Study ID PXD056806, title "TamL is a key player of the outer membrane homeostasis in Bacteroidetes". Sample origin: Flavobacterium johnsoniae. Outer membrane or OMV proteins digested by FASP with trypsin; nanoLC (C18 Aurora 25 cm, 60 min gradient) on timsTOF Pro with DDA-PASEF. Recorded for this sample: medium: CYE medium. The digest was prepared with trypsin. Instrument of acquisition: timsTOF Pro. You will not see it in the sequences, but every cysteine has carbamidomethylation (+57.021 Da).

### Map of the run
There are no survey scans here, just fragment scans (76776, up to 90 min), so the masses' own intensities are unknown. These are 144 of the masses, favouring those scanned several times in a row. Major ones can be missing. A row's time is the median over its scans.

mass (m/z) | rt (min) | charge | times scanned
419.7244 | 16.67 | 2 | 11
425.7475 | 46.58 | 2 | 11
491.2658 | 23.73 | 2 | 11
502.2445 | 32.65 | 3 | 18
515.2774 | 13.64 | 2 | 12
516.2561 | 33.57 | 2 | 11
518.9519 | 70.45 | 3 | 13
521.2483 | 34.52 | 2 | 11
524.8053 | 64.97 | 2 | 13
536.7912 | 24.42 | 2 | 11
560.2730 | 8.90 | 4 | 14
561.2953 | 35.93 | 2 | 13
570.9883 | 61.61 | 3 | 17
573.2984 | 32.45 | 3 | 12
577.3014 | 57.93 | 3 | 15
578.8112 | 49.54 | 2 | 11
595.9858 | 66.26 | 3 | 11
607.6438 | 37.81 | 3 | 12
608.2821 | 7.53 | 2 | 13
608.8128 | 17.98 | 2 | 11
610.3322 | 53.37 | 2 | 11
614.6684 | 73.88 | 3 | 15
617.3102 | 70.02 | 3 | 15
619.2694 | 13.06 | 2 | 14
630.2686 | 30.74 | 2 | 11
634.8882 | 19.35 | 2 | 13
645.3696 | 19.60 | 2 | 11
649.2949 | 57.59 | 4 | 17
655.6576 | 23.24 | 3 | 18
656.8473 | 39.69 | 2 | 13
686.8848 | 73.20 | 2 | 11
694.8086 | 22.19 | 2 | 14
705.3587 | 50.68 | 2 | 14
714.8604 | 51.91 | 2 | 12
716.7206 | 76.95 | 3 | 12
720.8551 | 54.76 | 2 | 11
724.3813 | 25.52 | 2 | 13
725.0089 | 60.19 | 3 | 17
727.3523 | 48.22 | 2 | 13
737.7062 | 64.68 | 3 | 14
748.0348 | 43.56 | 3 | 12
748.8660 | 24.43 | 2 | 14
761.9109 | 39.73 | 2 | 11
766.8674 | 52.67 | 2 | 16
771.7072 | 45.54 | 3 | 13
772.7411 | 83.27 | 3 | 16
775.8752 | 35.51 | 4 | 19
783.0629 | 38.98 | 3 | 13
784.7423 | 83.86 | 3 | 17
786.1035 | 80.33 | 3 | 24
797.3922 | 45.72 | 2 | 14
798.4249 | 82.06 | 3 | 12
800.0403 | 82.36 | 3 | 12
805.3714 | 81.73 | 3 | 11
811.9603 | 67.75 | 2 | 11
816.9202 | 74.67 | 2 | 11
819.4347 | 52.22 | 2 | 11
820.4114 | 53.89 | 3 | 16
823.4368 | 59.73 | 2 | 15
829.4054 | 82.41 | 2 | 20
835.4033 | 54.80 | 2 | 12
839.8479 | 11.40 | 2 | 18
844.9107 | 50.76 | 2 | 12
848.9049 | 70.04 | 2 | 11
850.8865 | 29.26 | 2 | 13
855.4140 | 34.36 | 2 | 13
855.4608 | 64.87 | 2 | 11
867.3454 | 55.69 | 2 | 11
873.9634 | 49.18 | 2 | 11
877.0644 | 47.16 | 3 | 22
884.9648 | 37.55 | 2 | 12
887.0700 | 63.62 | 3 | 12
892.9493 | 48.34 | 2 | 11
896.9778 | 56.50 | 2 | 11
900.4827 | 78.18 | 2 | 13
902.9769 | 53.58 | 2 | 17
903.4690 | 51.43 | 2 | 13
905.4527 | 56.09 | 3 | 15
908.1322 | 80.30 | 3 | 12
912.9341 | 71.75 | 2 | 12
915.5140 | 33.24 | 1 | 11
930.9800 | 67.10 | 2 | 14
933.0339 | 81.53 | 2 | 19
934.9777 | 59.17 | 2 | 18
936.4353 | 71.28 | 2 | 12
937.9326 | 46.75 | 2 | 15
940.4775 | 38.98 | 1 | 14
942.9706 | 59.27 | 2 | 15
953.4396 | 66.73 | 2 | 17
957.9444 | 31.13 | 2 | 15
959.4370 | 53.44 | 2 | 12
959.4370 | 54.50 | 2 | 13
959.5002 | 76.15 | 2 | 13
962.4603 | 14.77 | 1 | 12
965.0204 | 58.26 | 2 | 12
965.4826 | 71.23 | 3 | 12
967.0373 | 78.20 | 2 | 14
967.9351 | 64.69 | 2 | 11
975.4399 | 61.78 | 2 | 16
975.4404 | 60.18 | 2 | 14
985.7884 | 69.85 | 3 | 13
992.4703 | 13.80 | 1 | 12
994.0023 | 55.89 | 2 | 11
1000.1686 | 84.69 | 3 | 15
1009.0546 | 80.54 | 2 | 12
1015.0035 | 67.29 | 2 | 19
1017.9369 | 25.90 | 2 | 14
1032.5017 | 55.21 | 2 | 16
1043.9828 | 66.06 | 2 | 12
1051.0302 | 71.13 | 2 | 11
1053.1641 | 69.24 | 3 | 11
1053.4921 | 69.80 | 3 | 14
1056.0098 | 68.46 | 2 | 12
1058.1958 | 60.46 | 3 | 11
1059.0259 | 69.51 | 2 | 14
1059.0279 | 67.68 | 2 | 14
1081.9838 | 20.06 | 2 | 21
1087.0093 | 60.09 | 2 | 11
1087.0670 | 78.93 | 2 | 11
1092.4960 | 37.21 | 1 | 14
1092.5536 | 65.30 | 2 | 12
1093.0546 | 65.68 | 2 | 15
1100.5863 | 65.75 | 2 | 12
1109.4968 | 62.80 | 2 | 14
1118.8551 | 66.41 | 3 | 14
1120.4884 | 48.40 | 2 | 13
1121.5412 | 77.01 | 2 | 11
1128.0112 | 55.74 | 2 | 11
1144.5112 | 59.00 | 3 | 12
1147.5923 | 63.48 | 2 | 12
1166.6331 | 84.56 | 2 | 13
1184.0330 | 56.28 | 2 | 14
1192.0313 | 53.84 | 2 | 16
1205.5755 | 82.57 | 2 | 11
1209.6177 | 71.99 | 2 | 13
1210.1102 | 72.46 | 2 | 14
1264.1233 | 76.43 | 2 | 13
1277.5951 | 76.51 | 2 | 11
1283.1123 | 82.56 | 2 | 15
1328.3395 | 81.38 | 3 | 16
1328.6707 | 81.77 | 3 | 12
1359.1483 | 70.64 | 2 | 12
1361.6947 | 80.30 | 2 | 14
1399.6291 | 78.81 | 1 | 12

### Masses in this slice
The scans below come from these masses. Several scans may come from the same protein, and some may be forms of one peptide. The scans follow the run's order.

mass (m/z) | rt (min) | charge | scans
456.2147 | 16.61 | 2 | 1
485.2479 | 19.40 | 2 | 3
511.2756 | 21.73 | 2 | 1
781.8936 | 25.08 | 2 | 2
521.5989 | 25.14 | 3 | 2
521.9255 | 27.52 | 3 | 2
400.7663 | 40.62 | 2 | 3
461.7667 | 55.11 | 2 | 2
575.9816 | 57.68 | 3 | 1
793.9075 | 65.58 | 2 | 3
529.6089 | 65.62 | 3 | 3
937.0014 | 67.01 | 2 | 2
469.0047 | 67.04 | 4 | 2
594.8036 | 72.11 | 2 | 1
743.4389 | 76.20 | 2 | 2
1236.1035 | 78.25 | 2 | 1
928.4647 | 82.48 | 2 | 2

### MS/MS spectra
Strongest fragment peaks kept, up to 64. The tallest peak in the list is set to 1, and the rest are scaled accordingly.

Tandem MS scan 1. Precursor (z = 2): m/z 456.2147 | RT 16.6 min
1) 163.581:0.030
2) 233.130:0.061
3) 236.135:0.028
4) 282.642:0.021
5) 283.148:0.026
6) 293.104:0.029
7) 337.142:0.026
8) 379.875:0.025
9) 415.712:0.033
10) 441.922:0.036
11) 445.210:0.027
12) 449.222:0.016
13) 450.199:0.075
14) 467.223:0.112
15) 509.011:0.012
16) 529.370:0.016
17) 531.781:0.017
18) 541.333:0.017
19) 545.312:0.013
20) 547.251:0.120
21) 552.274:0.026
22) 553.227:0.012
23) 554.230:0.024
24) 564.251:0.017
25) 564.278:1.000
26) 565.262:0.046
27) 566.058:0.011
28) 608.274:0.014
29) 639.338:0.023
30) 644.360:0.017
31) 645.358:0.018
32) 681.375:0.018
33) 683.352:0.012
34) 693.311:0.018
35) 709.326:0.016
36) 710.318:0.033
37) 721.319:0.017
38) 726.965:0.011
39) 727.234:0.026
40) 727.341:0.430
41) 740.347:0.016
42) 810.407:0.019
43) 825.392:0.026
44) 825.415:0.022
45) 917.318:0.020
Explained peaks:
| m/z | ion |
|---|---|
| 467.223 | y3 |
| 564.278 | y4 |
| 282.642 | y4++ |
| 445.210 | b4 |
| 449.222 | y3-H2O |
| 450.199 | y3-NH3 |
| 547.251 | y4-NH3 |
| 693.311 | y5-H2O |
Possible sequences:
1. SLM(+15.99)PEYR (confidence 0.35)
From: Glycosyl transferase family 1 (BKM63_02470, A0A1J7BWS0), if the peptide is right

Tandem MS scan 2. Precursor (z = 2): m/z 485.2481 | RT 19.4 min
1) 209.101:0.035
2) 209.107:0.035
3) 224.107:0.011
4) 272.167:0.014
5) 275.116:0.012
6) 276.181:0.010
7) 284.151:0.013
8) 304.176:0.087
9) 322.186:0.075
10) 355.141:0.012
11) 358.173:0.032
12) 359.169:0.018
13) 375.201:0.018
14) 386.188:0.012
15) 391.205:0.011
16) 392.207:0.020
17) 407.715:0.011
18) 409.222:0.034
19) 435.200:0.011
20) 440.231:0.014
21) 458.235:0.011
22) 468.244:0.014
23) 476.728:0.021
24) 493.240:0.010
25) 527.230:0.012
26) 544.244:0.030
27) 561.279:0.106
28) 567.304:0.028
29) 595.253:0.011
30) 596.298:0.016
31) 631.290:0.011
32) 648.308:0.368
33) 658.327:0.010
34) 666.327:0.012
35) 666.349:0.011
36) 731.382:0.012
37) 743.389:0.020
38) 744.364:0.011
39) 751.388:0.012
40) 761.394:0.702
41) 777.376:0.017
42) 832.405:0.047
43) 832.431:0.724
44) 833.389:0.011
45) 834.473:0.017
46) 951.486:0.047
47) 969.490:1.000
Explained peaks:
| m/z | ion |
|---|---|
| 375.201 | y3 |
| 561.279 | y4 |
| 648.308 | y5 |
| 761.394 | y6 |
| 832.431 | y7 |
| 209.101 | b2 |
| 322.186 | b3 |
| 409.222 | b4 |
| 666.327 | b6 |
| 358.173 | y3-NH3 |
| 544.244 | y4-NH3 |
| 631.290 | y5-NH3 |
| 743.389 | y6-H2O |
| 744.364 | y6-NH3 |
| 407.715 | y7-H2O++ |
| 304.176 | b3-H2O |
| 391.205 | b4-H2O |
| 777.376 | b7-H2O |
| 476.728 | precursor-NH3++ |
| 969.490 | precursor |
Possible sequences:
1. HAISWAER (confidence 0.99)
From: Small ribosomal subunit protein bS6 (rpsF, A5FE77)

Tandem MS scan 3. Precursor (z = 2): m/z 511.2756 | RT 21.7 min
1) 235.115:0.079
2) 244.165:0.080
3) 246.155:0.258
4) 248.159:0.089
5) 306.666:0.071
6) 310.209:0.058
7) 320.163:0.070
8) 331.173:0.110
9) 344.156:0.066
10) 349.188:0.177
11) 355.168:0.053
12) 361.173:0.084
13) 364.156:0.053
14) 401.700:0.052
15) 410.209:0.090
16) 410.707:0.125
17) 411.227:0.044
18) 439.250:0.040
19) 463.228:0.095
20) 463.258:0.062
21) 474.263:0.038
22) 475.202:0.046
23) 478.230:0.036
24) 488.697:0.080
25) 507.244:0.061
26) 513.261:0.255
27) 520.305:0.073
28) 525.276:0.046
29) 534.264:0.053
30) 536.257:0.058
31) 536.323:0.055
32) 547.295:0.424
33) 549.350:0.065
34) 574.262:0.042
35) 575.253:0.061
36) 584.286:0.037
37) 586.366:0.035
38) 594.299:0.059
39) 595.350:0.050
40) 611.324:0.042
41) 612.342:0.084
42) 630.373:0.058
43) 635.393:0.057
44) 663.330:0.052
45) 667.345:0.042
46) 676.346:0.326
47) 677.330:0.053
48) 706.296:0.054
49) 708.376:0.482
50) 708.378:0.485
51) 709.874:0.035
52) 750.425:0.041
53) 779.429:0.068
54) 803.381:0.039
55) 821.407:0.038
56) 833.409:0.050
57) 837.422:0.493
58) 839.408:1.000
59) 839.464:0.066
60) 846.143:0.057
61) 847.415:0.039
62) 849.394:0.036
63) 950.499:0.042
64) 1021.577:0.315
Explained peaks:
| m/z | ion |
|---|---|
| 246.155 | y2 |
| 474.263 | y4 |
| 611.324 | y5 |
| 708.378 | y6 |
| 837.422 | y7 |
| 950.499 | y8 |
| 411.227 | b4 |
| 847.415 | b8 |
| 344.156 | y3-NH3 |
| 594.299 | y5-NH3 |
| 410.209 | y7-H2O++ |
| 410.707 | y7-NH3++ |
| 463.228 | int PHID |
| 534.264 | int PHIDA |
Possible sequences:
1. ALEPHIDAR (confidence 0.99)
From: Superoxide dismutase (SAMN05444388_101812, A0A1M6Q1S0)

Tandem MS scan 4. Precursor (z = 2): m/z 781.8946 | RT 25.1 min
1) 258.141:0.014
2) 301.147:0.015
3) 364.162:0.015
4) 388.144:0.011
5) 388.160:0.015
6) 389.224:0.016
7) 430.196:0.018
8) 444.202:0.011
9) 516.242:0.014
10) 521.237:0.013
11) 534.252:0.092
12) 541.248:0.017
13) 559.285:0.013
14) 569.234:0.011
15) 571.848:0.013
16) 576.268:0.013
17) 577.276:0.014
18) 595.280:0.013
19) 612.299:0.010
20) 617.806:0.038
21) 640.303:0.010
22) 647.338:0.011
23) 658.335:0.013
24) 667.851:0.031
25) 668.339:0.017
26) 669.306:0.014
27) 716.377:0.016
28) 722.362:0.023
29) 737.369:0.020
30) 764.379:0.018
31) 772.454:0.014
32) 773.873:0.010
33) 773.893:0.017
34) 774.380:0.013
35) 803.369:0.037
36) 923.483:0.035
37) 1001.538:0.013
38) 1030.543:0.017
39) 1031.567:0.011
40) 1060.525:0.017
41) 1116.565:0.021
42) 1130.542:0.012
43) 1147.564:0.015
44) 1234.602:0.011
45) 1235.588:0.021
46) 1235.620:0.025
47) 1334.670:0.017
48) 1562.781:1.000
Explained peaks:
| m/z | ion |
|---|---|
| 534.252 | y5 |
| 647.338 | y6 |
| 923.483 | y8 |
| 1147.564 | y10 |
| 1234.602 | y11 |
| 617.806 | y11++ |
| 640.303 | b6 |
| 803.369 | b7 |
| 1116.565 | b10 |
| 301.147 | y3-NH3 |
| 430.196 | y4-NH3 |
| 516.242 | y5-H2O |
| 1130.542 | y10-NH3 |
| 658.335 | y12-H2O++ |
| 722.362 | y13-H2O++ |
| 1562.781 | precursor |
| 388.144 | int SENG |
| 388.160 | int SHY |
Possible sequences:
1. TQVSSHYIISENGK (confidence 0.99)
From: N-acetylmuramoyl-L-alanine amidase (SAMN05444388_102522, A0A1M5JGJ9)

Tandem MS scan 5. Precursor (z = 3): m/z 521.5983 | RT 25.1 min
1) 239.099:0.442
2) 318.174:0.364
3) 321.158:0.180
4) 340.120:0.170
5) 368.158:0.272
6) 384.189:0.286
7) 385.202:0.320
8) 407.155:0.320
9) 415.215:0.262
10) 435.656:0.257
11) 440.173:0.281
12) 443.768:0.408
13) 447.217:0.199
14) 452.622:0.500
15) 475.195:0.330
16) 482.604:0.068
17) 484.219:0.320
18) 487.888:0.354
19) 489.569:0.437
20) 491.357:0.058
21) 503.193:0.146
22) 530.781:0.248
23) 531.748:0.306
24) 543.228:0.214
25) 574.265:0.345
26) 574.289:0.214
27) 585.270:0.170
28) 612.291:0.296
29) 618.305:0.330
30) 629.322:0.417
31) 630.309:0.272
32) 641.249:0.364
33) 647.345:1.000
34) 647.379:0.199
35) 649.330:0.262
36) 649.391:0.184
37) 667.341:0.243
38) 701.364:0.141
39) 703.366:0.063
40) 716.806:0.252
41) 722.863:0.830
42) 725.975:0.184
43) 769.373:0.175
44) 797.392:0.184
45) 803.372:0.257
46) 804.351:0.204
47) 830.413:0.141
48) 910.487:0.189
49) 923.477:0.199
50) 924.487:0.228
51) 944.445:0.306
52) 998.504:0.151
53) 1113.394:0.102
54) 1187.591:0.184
Same neutral mass as scan 4, in a different charge state and at about the same time. Recurring here: that scan's b7, y6 and y8.
Explained peaks:
| m/z | ion |
|---|---|
| 318.174 | y3 |
| 447.217 | y4 |
| 647.345 | y6 |
| 923.477 | y8 |
| 530.781 | y9++ |
| 574.289 | y10++ |
| 667.341 | y12++ |
| 803.372 | b7 |
| 629.322 | y6-H2O |
| 630.309 | y6-NH3 |
| 722.863 | y13-NH3++ |
| 475.195 | int SSHY |
| 924.487 | y8 13C |
Possible sequences:
1. TQVSSHYIISENGK (confidence 0.99)
From: N-acetylmuramoyl-L-alanine amidase (SAMN05444388_102522, A0A1M5JGJ9)

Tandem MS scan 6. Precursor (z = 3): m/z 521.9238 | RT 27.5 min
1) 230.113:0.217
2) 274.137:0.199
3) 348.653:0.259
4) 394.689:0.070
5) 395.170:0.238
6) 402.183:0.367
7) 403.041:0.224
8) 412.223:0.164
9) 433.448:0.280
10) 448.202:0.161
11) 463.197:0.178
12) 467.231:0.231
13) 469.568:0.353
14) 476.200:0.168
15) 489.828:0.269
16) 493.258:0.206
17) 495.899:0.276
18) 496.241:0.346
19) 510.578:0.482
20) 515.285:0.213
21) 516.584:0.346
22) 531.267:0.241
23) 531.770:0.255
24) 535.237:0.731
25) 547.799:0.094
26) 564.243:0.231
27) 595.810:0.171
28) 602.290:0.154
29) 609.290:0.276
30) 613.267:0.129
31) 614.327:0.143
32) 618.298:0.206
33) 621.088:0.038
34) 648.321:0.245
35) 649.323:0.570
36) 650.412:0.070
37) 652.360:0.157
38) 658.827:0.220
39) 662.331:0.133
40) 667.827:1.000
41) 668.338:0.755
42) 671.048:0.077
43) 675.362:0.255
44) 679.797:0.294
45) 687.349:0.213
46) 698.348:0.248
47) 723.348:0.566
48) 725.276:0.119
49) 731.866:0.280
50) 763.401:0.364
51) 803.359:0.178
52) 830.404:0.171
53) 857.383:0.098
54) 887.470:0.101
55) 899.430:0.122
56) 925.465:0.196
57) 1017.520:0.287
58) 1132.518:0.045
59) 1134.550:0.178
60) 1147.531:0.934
Compared with scan 4, the neutral mass is about 0.97 Da heavier. Shared peaks include that scan's b7. Moved by the same mass, divided by the ion's charge: scan 4's y5 to 535.237, y6 to 648.321, y11++ to 618.298.
Explained peaks:
| m/z | ion |
|---|---|
| 448.202 | y4 |
| 535.237 | y5 |
| 648.321 | y6 |
| 531.267 | y9++ |
| 618.298 | y11++ |
| 667.827 | y12++ |
| 731.866 | y13++ |
| 230.113 | b2 |
| 803.359 | b7 |
| 402.183 | b7++ |
| 609.290 | y11-H2O++ |
| 658.827 | y12-H2O++ |
| 723.348 | y13-NH3++ |
| 899.430 | b8-NH3 |
| 274.137 | int VSS |
| 531.770 | y9++ 13C |
Possible sequences:
1. TQVSSHYIISEN(+0.98)GK (confidence 0.90)
From: N-acetylmuramoyl-L-alanine amidase (SAMN05444388_102522, A0A1M5JGJ9)

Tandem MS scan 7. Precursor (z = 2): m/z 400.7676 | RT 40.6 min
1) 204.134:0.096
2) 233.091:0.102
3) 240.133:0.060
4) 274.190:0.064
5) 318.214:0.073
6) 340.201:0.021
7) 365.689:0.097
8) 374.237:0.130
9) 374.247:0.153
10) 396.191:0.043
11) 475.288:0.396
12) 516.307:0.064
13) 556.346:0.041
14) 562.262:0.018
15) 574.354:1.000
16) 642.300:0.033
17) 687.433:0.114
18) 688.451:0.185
Explained peaks:
| m/z | ion |
|---|---|
| 204.134 | y2 |
| 374.237 | y4 |
| 475.288 | y5 |
| 574.354 | y6 |
| 687.433 | y7 |
| 556.346 | y6-H2O |
Possible sequences:
1. LIVTGIGK (confidence 0.99)
From: KpsF/GutQ family protein (Fjoh_0282, A5FNA5)

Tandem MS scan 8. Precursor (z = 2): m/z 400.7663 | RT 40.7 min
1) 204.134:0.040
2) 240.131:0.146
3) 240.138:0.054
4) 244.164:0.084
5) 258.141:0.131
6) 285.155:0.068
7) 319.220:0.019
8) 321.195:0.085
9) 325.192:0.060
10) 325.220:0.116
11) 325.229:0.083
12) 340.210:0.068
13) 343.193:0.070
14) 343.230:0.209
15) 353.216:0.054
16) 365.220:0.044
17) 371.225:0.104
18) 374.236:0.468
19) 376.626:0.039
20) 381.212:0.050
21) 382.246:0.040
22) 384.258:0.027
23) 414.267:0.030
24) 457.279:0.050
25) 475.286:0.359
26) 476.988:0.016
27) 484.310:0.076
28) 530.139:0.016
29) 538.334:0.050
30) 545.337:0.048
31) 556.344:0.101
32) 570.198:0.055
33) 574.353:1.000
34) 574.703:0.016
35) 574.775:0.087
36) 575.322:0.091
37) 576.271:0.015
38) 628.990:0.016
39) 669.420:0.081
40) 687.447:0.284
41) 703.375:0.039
Same precursor as scan 7 and at about the same time. Recurring here: scan 7's y2, y4, y5, y6 and y7.
Explained peaks:
| m/z | ion |
|---|---|
| 204.134 | y2 |
| 374.236 | y4 |
| 475.286 | y5 |
| 574.353 | y6 |
| 687.447 | y7 |
| 484.310 | b5 |
| 457.279 | y5-H2O |
| 556.344 | y6-H2O |
| 669.420 | y7-H2O |
| 371.225 | int IVTG |
Possible sequences:
1. LIVTGIGK (confidence 0.99)
From: KpsF/GutQ family protein (Fjoh_0282, A5FNA5)

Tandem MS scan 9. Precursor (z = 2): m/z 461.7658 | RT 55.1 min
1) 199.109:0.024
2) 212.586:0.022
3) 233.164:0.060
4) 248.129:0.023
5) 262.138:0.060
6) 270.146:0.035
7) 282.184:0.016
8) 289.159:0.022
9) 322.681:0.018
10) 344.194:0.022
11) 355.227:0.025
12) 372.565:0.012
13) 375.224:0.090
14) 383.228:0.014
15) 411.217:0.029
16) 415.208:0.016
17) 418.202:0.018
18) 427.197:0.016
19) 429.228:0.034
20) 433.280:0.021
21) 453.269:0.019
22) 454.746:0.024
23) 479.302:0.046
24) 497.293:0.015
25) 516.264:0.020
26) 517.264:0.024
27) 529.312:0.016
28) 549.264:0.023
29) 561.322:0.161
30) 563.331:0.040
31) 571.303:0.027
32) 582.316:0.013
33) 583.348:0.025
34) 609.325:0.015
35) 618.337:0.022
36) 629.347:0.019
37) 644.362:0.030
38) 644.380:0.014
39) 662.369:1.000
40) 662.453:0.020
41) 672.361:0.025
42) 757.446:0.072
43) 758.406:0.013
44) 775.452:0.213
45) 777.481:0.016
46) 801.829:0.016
Explained peaks:
| m/z | ion |
|---|---|
| 262.138 | y2 |
| 375.224 | y3 |
| 561.322 | y5 |
| 662.369 | y6 |
| 775.452 | y7 |
| 644.362 | y6-H2O |
| 322.681 | y6-H2O++ |
| 757.446 | y7-H2O |
| 344.194 | b3-H2O |
| 758.406 | b7-H2O |
| 233.164 | a2 |
Possible sequences:
1. FLTVSLDK (confidence 0.99)
From: Small ribosomal subunit protein bS6 (rpsF, A5FE77)

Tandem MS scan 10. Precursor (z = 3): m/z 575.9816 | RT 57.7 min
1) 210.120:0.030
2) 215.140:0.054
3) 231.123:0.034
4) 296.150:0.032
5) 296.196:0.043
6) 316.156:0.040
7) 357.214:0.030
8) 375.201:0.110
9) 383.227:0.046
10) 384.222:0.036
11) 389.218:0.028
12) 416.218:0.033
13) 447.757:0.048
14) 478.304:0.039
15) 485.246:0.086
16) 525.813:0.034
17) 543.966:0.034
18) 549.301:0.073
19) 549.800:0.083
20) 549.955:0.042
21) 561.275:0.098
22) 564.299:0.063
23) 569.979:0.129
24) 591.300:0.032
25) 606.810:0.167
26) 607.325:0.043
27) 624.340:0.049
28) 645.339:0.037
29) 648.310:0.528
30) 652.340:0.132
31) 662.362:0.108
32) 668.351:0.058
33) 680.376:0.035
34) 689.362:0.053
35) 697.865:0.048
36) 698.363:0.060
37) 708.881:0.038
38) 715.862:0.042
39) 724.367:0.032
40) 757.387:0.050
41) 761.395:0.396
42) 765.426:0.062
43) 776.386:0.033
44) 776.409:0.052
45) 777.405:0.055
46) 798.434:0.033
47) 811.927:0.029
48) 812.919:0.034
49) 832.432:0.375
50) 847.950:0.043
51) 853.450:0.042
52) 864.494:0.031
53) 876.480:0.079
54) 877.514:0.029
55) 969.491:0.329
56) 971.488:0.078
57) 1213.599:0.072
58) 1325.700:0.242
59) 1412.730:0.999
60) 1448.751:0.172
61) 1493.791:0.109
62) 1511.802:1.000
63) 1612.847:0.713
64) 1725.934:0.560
Against scan 2, the neutral mass is about 756.44 Da heavier. Shared peaks include scan 2's y3, y4, y5, y6 and y7.
Explained peaks:
| m/z | ion |
|---|---|
| 375.201 | y3 |
| 561.275 | y4 |
| 648.310 | y5 |
| 761.395 | y6 |
| 832.432 | y7 |
| 969.491 | y8 |
| 485.246 | y8++ |
| 549.301 | y9++ |
| 606.810 | y10++ |
| 1325.700 | y11 |
| 1412.730 | y12 |
| 1511.802 | y13 |
| 1612.847 | y14 |
| 215.140 | b2 |
| 447.757 | b8++ |
| 776.409 | b14++ |
| 697.865 | y12-H2O++ |
| 1493.791 | y13-H2O |
| 296.196 | b3-H2O |
| 383.227 | b4-H2O |
| 569.979 | precursor-H2O+++ |
| 1725.934 | precursor |
| 357.214 | int LDK |
| 549.800 | y9++ 13C |
| 698.363 | y12-H2O++ 13C |
Possible sequences:
1. LTVSLDKHAISWAER (confidence 0.99)
From: Small ribosomal subunit protein bS6 (rpsF, A5FE77)

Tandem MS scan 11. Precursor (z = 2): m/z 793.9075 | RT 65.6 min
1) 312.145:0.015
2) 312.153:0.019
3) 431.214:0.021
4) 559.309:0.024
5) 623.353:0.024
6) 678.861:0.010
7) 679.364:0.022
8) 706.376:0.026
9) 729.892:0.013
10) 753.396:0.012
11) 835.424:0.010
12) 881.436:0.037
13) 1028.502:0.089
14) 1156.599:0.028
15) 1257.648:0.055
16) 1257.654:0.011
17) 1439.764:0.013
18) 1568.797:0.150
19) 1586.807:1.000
Explained peaks:
| m/z | ion |
|---|---|
| 623.353 | y5 |
| 881.436 | y7 |
| 1028.502 | y8 |
| 1156.599 | y9 |
| 1257.648 | y10 |
| 678.861 | y11++ |
| 431.214 | b4 |
| 559.309 | b5 |
| 706.376 | b6 |
| 835.424 | b7 |
| 1439.764 | y12-H2O |
| 312.153 | b3-H2O |
| 1586.807 | precursor |
Possible sequences:
1. ETVTKFEEFLTSR (confidence 0.99)
From: Small ribosomal subunit protein bS6 (rpsF, A5FE77)

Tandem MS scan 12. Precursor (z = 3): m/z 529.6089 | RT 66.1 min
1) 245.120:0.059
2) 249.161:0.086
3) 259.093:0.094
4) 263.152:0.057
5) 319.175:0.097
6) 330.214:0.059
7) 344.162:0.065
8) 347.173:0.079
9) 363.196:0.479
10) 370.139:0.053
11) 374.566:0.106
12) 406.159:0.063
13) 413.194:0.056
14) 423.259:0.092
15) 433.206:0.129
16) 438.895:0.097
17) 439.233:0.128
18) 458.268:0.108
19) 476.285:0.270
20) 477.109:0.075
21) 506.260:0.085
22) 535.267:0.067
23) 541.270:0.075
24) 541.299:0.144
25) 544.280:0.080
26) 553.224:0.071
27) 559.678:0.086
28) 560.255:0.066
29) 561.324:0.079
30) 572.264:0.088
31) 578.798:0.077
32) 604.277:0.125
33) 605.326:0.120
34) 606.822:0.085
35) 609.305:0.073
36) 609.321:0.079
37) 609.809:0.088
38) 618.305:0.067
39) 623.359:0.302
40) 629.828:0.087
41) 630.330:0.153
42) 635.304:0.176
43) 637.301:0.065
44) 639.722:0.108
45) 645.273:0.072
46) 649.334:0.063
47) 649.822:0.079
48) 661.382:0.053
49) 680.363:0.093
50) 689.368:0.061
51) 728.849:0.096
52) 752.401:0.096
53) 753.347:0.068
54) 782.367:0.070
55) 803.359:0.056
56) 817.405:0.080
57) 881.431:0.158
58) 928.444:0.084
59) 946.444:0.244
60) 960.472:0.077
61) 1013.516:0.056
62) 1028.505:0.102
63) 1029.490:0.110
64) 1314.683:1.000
The same neutral mass as scan 11, at another charge. Recurring here: scan 11's y5, y7 and y8.
Explained peaks:
| m/z | ion |
|---|---|
| 363.196 | y3 |
| 476.285 | y4 |
| 623.359 | y5 |
| 752.401 | y6 |
| 881.431 | y7 |
| 1028.505 | y8 |
| 578.798 | y9++ |
| 245.120 | y2-NH3 |
| 458.268 | y4-H2O |
| 541.299 | b5-H2O |
| 817.405 | b7-H2O |
| 946.444 | b8-H2O |
| 406.159 | int FEE |
| 506.260 | int TKFE |
Possible sequences:
1. ETVTKFEEFLTSR (confidence 0.99)
From: Small ribosomal subunit protein bS6 (rpsF, A5FE77)

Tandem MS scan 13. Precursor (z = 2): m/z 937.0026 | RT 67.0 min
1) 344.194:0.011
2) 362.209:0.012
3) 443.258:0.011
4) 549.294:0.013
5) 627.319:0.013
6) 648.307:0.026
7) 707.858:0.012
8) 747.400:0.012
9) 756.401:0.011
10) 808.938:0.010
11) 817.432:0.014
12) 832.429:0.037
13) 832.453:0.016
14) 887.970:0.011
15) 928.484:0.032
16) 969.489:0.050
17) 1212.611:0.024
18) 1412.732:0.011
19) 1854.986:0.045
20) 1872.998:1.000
Compared with scan 10, the neutral mass is about 147.07 Da heavier. Shared peaks include that scan's y5, y7, y8, y9++ and y12. Shifted by that mass: scan 10's b2 to 362.209 (b3 here).
Explained peaks:
| m/z | ion |
|---|---|
| 648.307 | y5 |
| 832.429 | y7 |
| 969.489 | y8 |
| 549.294 | y9++ |
| 1212.611 | y10 |
| 1412.732 | y12 |
| 756.401 | y13++ |
| 362.209 | b3 |
| 747.400 | y13-H2O++ |
| 344.194 | b3-H2O |
| 928.484 | precursor-NH3++ |
| 1872.998 | precursor |
Possible sequences:
1. FLTVSLDKHAISWAER (confidence 0.90)
From: Small ribosomal subunit protein bS6 (rpsF, A5FE77)

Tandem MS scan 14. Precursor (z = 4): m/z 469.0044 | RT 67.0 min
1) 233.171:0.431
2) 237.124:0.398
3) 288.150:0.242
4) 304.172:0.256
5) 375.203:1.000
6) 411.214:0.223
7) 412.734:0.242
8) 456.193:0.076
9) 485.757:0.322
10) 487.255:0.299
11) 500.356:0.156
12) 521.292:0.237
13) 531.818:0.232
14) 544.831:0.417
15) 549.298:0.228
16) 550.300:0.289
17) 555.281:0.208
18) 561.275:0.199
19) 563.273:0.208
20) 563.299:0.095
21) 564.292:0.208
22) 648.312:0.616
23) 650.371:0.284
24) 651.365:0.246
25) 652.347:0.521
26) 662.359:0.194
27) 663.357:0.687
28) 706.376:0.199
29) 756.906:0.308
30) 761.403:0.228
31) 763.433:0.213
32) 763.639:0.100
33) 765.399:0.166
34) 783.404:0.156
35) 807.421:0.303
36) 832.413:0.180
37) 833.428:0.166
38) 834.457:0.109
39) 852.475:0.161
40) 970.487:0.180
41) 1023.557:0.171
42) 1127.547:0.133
Relative to scan 10, this peptide measures about 147.07 Da heavier. Shared peaks include scan 10's y3, y4, y5, y6 and y9++. Moved by the same mass, divided by the ion's charge: scan 10's b8++ to 521.292 (b9++ here).
Explained peaks:
| m/z | ion |
|---|---|
| 375.203 | y3 |
| 561.275 | y4 |
| 648.312 | y5 |
| 761.403 | y6 |
| 549.298 | y9++ |
| 663.357 | y11++ |
| 521.292 | b9++ |
| 1023.557 | b9-H2O |
Possible sequences:
1. FLTVSLDKHAISWAER (confidence 0.90)
From: Small ribosomal subunit protein bS6 (rpsF, A5FE77)

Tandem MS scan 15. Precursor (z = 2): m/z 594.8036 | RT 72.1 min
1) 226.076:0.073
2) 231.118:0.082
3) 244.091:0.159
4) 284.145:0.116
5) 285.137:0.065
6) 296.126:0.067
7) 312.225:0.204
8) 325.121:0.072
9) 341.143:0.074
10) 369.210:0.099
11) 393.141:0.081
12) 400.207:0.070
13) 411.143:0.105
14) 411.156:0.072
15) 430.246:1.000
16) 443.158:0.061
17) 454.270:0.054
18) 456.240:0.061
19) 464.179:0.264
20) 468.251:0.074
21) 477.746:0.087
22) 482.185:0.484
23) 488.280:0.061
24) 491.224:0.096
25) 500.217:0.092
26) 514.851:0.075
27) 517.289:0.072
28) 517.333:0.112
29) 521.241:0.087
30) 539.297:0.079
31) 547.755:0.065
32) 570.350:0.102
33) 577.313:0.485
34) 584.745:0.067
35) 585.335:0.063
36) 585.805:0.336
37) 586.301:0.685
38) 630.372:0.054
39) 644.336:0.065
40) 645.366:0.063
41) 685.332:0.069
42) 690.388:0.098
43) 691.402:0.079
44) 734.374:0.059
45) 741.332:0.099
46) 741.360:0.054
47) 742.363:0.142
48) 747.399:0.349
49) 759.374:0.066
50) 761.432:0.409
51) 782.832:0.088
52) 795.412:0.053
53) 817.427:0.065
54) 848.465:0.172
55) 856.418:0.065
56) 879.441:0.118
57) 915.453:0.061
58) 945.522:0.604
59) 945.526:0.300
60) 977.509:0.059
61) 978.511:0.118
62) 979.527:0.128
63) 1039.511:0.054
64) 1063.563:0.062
Explained peaks:
| m/z | ion |
|---|---|
| 430.246 | y3 |
| 577.313 | y4 |
| 690.388 | y5 |
| 761.432 | y6 |
| 848.465 | y7 |
| 945.522 | y8 |
| 244.091 | b2 |
| 341.143 | b3 |
| 759.374 | b7 |
| 856.418 | b8 |
| 411.156 | b4-NH3 |
| 482.185 | b5-NH3 |
| 741.360 | b7-H2O |
| 585.805 | precursor-H2O++ |
| 586.301 | precursor-NH3++ |
| 369.210 | int PSAL |
Possible sequences:
1. QDPSALFPWK (confidence 0.99)
From: N-acetylmuramoyl-L-alanine amidase (SAMN05444388_102522, A0A1M5JGJ9)

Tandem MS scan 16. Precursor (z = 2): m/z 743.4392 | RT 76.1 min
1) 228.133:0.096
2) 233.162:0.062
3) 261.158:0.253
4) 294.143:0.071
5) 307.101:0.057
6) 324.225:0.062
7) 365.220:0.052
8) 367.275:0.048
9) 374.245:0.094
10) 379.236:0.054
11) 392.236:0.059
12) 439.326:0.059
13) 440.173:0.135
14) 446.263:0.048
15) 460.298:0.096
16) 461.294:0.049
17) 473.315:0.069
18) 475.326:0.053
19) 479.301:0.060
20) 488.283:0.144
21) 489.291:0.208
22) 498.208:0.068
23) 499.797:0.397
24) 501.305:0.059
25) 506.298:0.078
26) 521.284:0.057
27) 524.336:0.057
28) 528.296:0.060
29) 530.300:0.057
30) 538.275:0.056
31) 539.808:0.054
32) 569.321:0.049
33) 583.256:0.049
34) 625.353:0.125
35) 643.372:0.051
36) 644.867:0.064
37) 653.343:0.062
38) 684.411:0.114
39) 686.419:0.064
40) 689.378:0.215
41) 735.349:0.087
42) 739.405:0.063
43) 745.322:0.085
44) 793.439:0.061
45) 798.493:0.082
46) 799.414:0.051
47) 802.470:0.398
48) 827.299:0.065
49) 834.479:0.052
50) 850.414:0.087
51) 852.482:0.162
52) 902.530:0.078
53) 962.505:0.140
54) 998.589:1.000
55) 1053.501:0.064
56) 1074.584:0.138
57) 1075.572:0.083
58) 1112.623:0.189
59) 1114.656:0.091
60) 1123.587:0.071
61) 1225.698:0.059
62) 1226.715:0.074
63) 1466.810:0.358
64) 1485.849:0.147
Explained peaks:
| m/z | ion |
|---|---|
| 473.315 | y4 |
| 689.378 | y6 |
| 802.470 | y7 |
| 998.589 | y9 |
| 499.797 | y9++ |
| 1225.698 | y11 |
| 261.158 | b2 |
| 374.245 | b3 |
| 488.283 | b4 |
| 684.411 | b6 |
| 1112.623 | b10 |
| 233.162 | a2 |
| 228.133 | int LN |
| 625.353 | int PVLSEV |
Possible sequences:
1. FILNPVLSEVQVK (confidence 0.99)
From: Small ribosomal subunit protein bS6 (rpsF, A5FE77)

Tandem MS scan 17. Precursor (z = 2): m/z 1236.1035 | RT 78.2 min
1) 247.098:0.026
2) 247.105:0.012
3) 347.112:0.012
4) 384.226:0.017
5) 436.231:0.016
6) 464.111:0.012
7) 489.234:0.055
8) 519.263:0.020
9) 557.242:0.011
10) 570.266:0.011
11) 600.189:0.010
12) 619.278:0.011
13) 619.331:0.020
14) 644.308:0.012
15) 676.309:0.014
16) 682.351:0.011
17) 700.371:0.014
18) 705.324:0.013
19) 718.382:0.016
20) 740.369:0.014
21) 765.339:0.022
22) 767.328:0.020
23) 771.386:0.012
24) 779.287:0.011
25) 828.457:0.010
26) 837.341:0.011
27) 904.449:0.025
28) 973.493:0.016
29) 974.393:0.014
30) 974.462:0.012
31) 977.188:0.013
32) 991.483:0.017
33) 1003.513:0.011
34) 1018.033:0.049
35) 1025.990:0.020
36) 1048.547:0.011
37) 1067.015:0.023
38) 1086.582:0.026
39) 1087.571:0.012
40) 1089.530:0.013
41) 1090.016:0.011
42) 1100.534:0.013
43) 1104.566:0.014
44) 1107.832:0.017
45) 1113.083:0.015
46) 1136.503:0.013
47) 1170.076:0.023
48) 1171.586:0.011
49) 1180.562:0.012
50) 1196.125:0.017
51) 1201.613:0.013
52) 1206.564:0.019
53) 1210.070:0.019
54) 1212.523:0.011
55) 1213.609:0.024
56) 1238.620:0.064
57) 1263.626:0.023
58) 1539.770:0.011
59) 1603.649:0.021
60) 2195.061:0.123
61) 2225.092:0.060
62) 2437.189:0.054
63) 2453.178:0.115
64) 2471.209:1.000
Explained peaks:
| m/z | ion |
|---|---|
| 247.105 | y2 |
| 489.234 | y4 |
| 765.339 | y6 |
| 1263.626 | y10 |
| 2195.061 | y18 |
| 1048.547 | b17++ |
| 2225.092 | b18 |
| 1170.076 | b19++ |
| 1089.530 | y18-NH3++ |
| 2471.209 | precursor |
Possible sequences:
1. IYPNEYSVEIQKEIFEIENN (confidence 0.90)
From: Membrane protein (SAMN05444388_105214, A0A1M5P2P8)

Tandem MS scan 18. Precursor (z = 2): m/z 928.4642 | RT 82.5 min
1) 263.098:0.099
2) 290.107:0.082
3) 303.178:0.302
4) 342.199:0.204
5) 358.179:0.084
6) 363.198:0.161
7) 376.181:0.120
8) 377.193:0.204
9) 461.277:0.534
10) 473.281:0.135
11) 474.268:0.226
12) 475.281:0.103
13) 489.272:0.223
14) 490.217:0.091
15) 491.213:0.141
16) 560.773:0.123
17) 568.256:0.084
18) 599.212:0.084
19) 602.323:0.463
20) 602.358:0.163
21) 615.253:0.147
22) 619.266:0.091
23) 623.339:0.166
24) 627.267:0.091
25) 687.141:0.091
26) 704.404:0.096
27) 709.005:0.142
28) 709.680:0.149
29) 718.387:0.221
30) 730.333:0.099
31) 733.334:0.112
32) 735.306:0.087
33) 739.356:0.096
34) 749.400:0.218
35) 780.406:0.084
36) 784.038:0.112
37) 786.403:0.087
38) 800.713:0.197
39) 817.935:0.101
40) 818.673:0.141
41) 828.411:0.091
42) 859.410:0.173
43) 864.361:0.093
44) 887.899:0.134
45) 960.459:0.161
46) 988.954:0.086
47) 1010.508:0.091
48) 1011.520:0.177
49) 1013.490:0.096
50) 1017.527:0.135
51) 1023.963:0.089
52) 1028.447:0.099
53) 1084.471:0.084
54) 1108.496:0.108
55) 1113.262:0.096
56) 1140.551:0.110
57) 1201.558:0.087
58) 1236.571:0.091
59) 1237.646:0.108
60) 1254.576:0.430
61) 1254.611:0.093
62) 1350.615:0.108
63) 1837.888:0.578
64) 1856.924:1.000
Explained peaks:
| m/z | ion |
|---|---|
| 303.178 | y2 |
| 473.281 | y4 |
| 602.323 | y5 |
| 749.400 | y6 |
| 1010.508 | y8 |
| 1254.576 | y10 |
| 342.199 | b3 |
| 489.272 | b4 |
| 602.358 | b5 |
| 960.459 | b8 |
| 1254.611 | b10 |
| 619.266 | y10-NH3++ |
| 1350.615 | y11-NH3 |
| 828.411 | b7-H2O |
| 1236.571 | b10-H2O |
| 461.277 | a4 |
| 491.213 | int DFLD |
Possible sequences:
1. LIDFLDENFFEAVQR (confidence 0.99)
From: KpsF/GutQ family protein (Fjoh_0282, A5FNA5)

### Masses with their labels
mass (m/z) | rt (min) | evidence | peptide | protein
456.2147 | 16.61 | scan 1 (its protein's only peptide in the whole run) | SLM(+15.99)PEYR (only a guess) | Glycosyl transferase family 1 (A0A1J7BWS0), if the peptide is right (rests on one peptide)
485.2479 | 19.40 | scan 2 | HAISWAER | rpsF
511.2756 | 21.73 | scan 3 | ALEPHIDAR | Superoxide dismutase (A0A1M6Q1S0)
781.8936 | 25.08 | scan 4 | TQVSSHYIISENGK | N-acetylmuramoyl-L-alanine amidase (A0A1M5JGJ9)
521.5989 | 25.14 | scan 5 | TQVSSHYIISENGK | N-acetylmuramoyl-L-alanine amidase (A0A1M5JGJ9)
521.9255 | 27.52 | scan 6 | TQVSSHYIISEN(+0.98)GK | N-acetylmuramoyl-L-alanine amidase (A0A1M5JGJ9)
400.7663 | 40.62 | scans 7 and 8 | LIVTGIGK | KpsF/GutQ family protein (A5FNA5)
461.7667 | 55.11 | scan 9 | FLTVSLDK | rpsF
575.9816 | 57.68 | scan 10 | LTVSLDKHAISWAER | rpsF
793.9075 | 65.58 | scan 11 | ETVTKFEEFLTSR | rpsF
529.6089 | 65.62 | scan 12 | ETVTKFEEFLTSR | rpsF
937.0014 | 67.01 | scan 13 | FLTVSLDKHAISWAER | rpsF
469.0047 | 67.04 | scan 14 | FLTVSLDKHAISWAER | rpsF
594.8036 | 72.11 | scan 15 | QDPSALFPWK | N-acetylmuramoyl-L-alanine amidase (A0A1M5JGJ9)
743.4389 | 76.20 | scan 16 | FILNPVLSEVQVK | rpsF
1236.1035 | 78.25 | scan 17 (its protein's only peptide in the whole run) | IYPNEYSVEIQKEIFEIENN | Membrane protein (A0A1M5P2P8) (rests on one peptide)
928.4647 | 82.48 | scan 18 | LIDFLDENFFEAVQR | KpsF/GutQ family protein (A5FNA5)

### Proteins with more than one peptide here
- Scans 2, 9, 10, 11, 12, 13, 14 and 16: 6 peptides of Small ribosomal subunit protein bS6 (rpsF, A5FE77). These scans cover residues 8-33 and 88-103 of its 113 residues.
- Scans 4, 5, 6 and 15: 2 peptides of N-acetylmuramoyl-L-alanine amidase (SAMN05444388_102522, A0A1M5JGJ9). These scans cover residues 124-137 and 217-226 of its 301 residues.
- Scans 7, 8 and 18: 2 peptides of KpsF/GutQ family protein (Fjoh_0282, A5FNA5). These scans cover residues 25-39 and 47-54 of its 321 residues.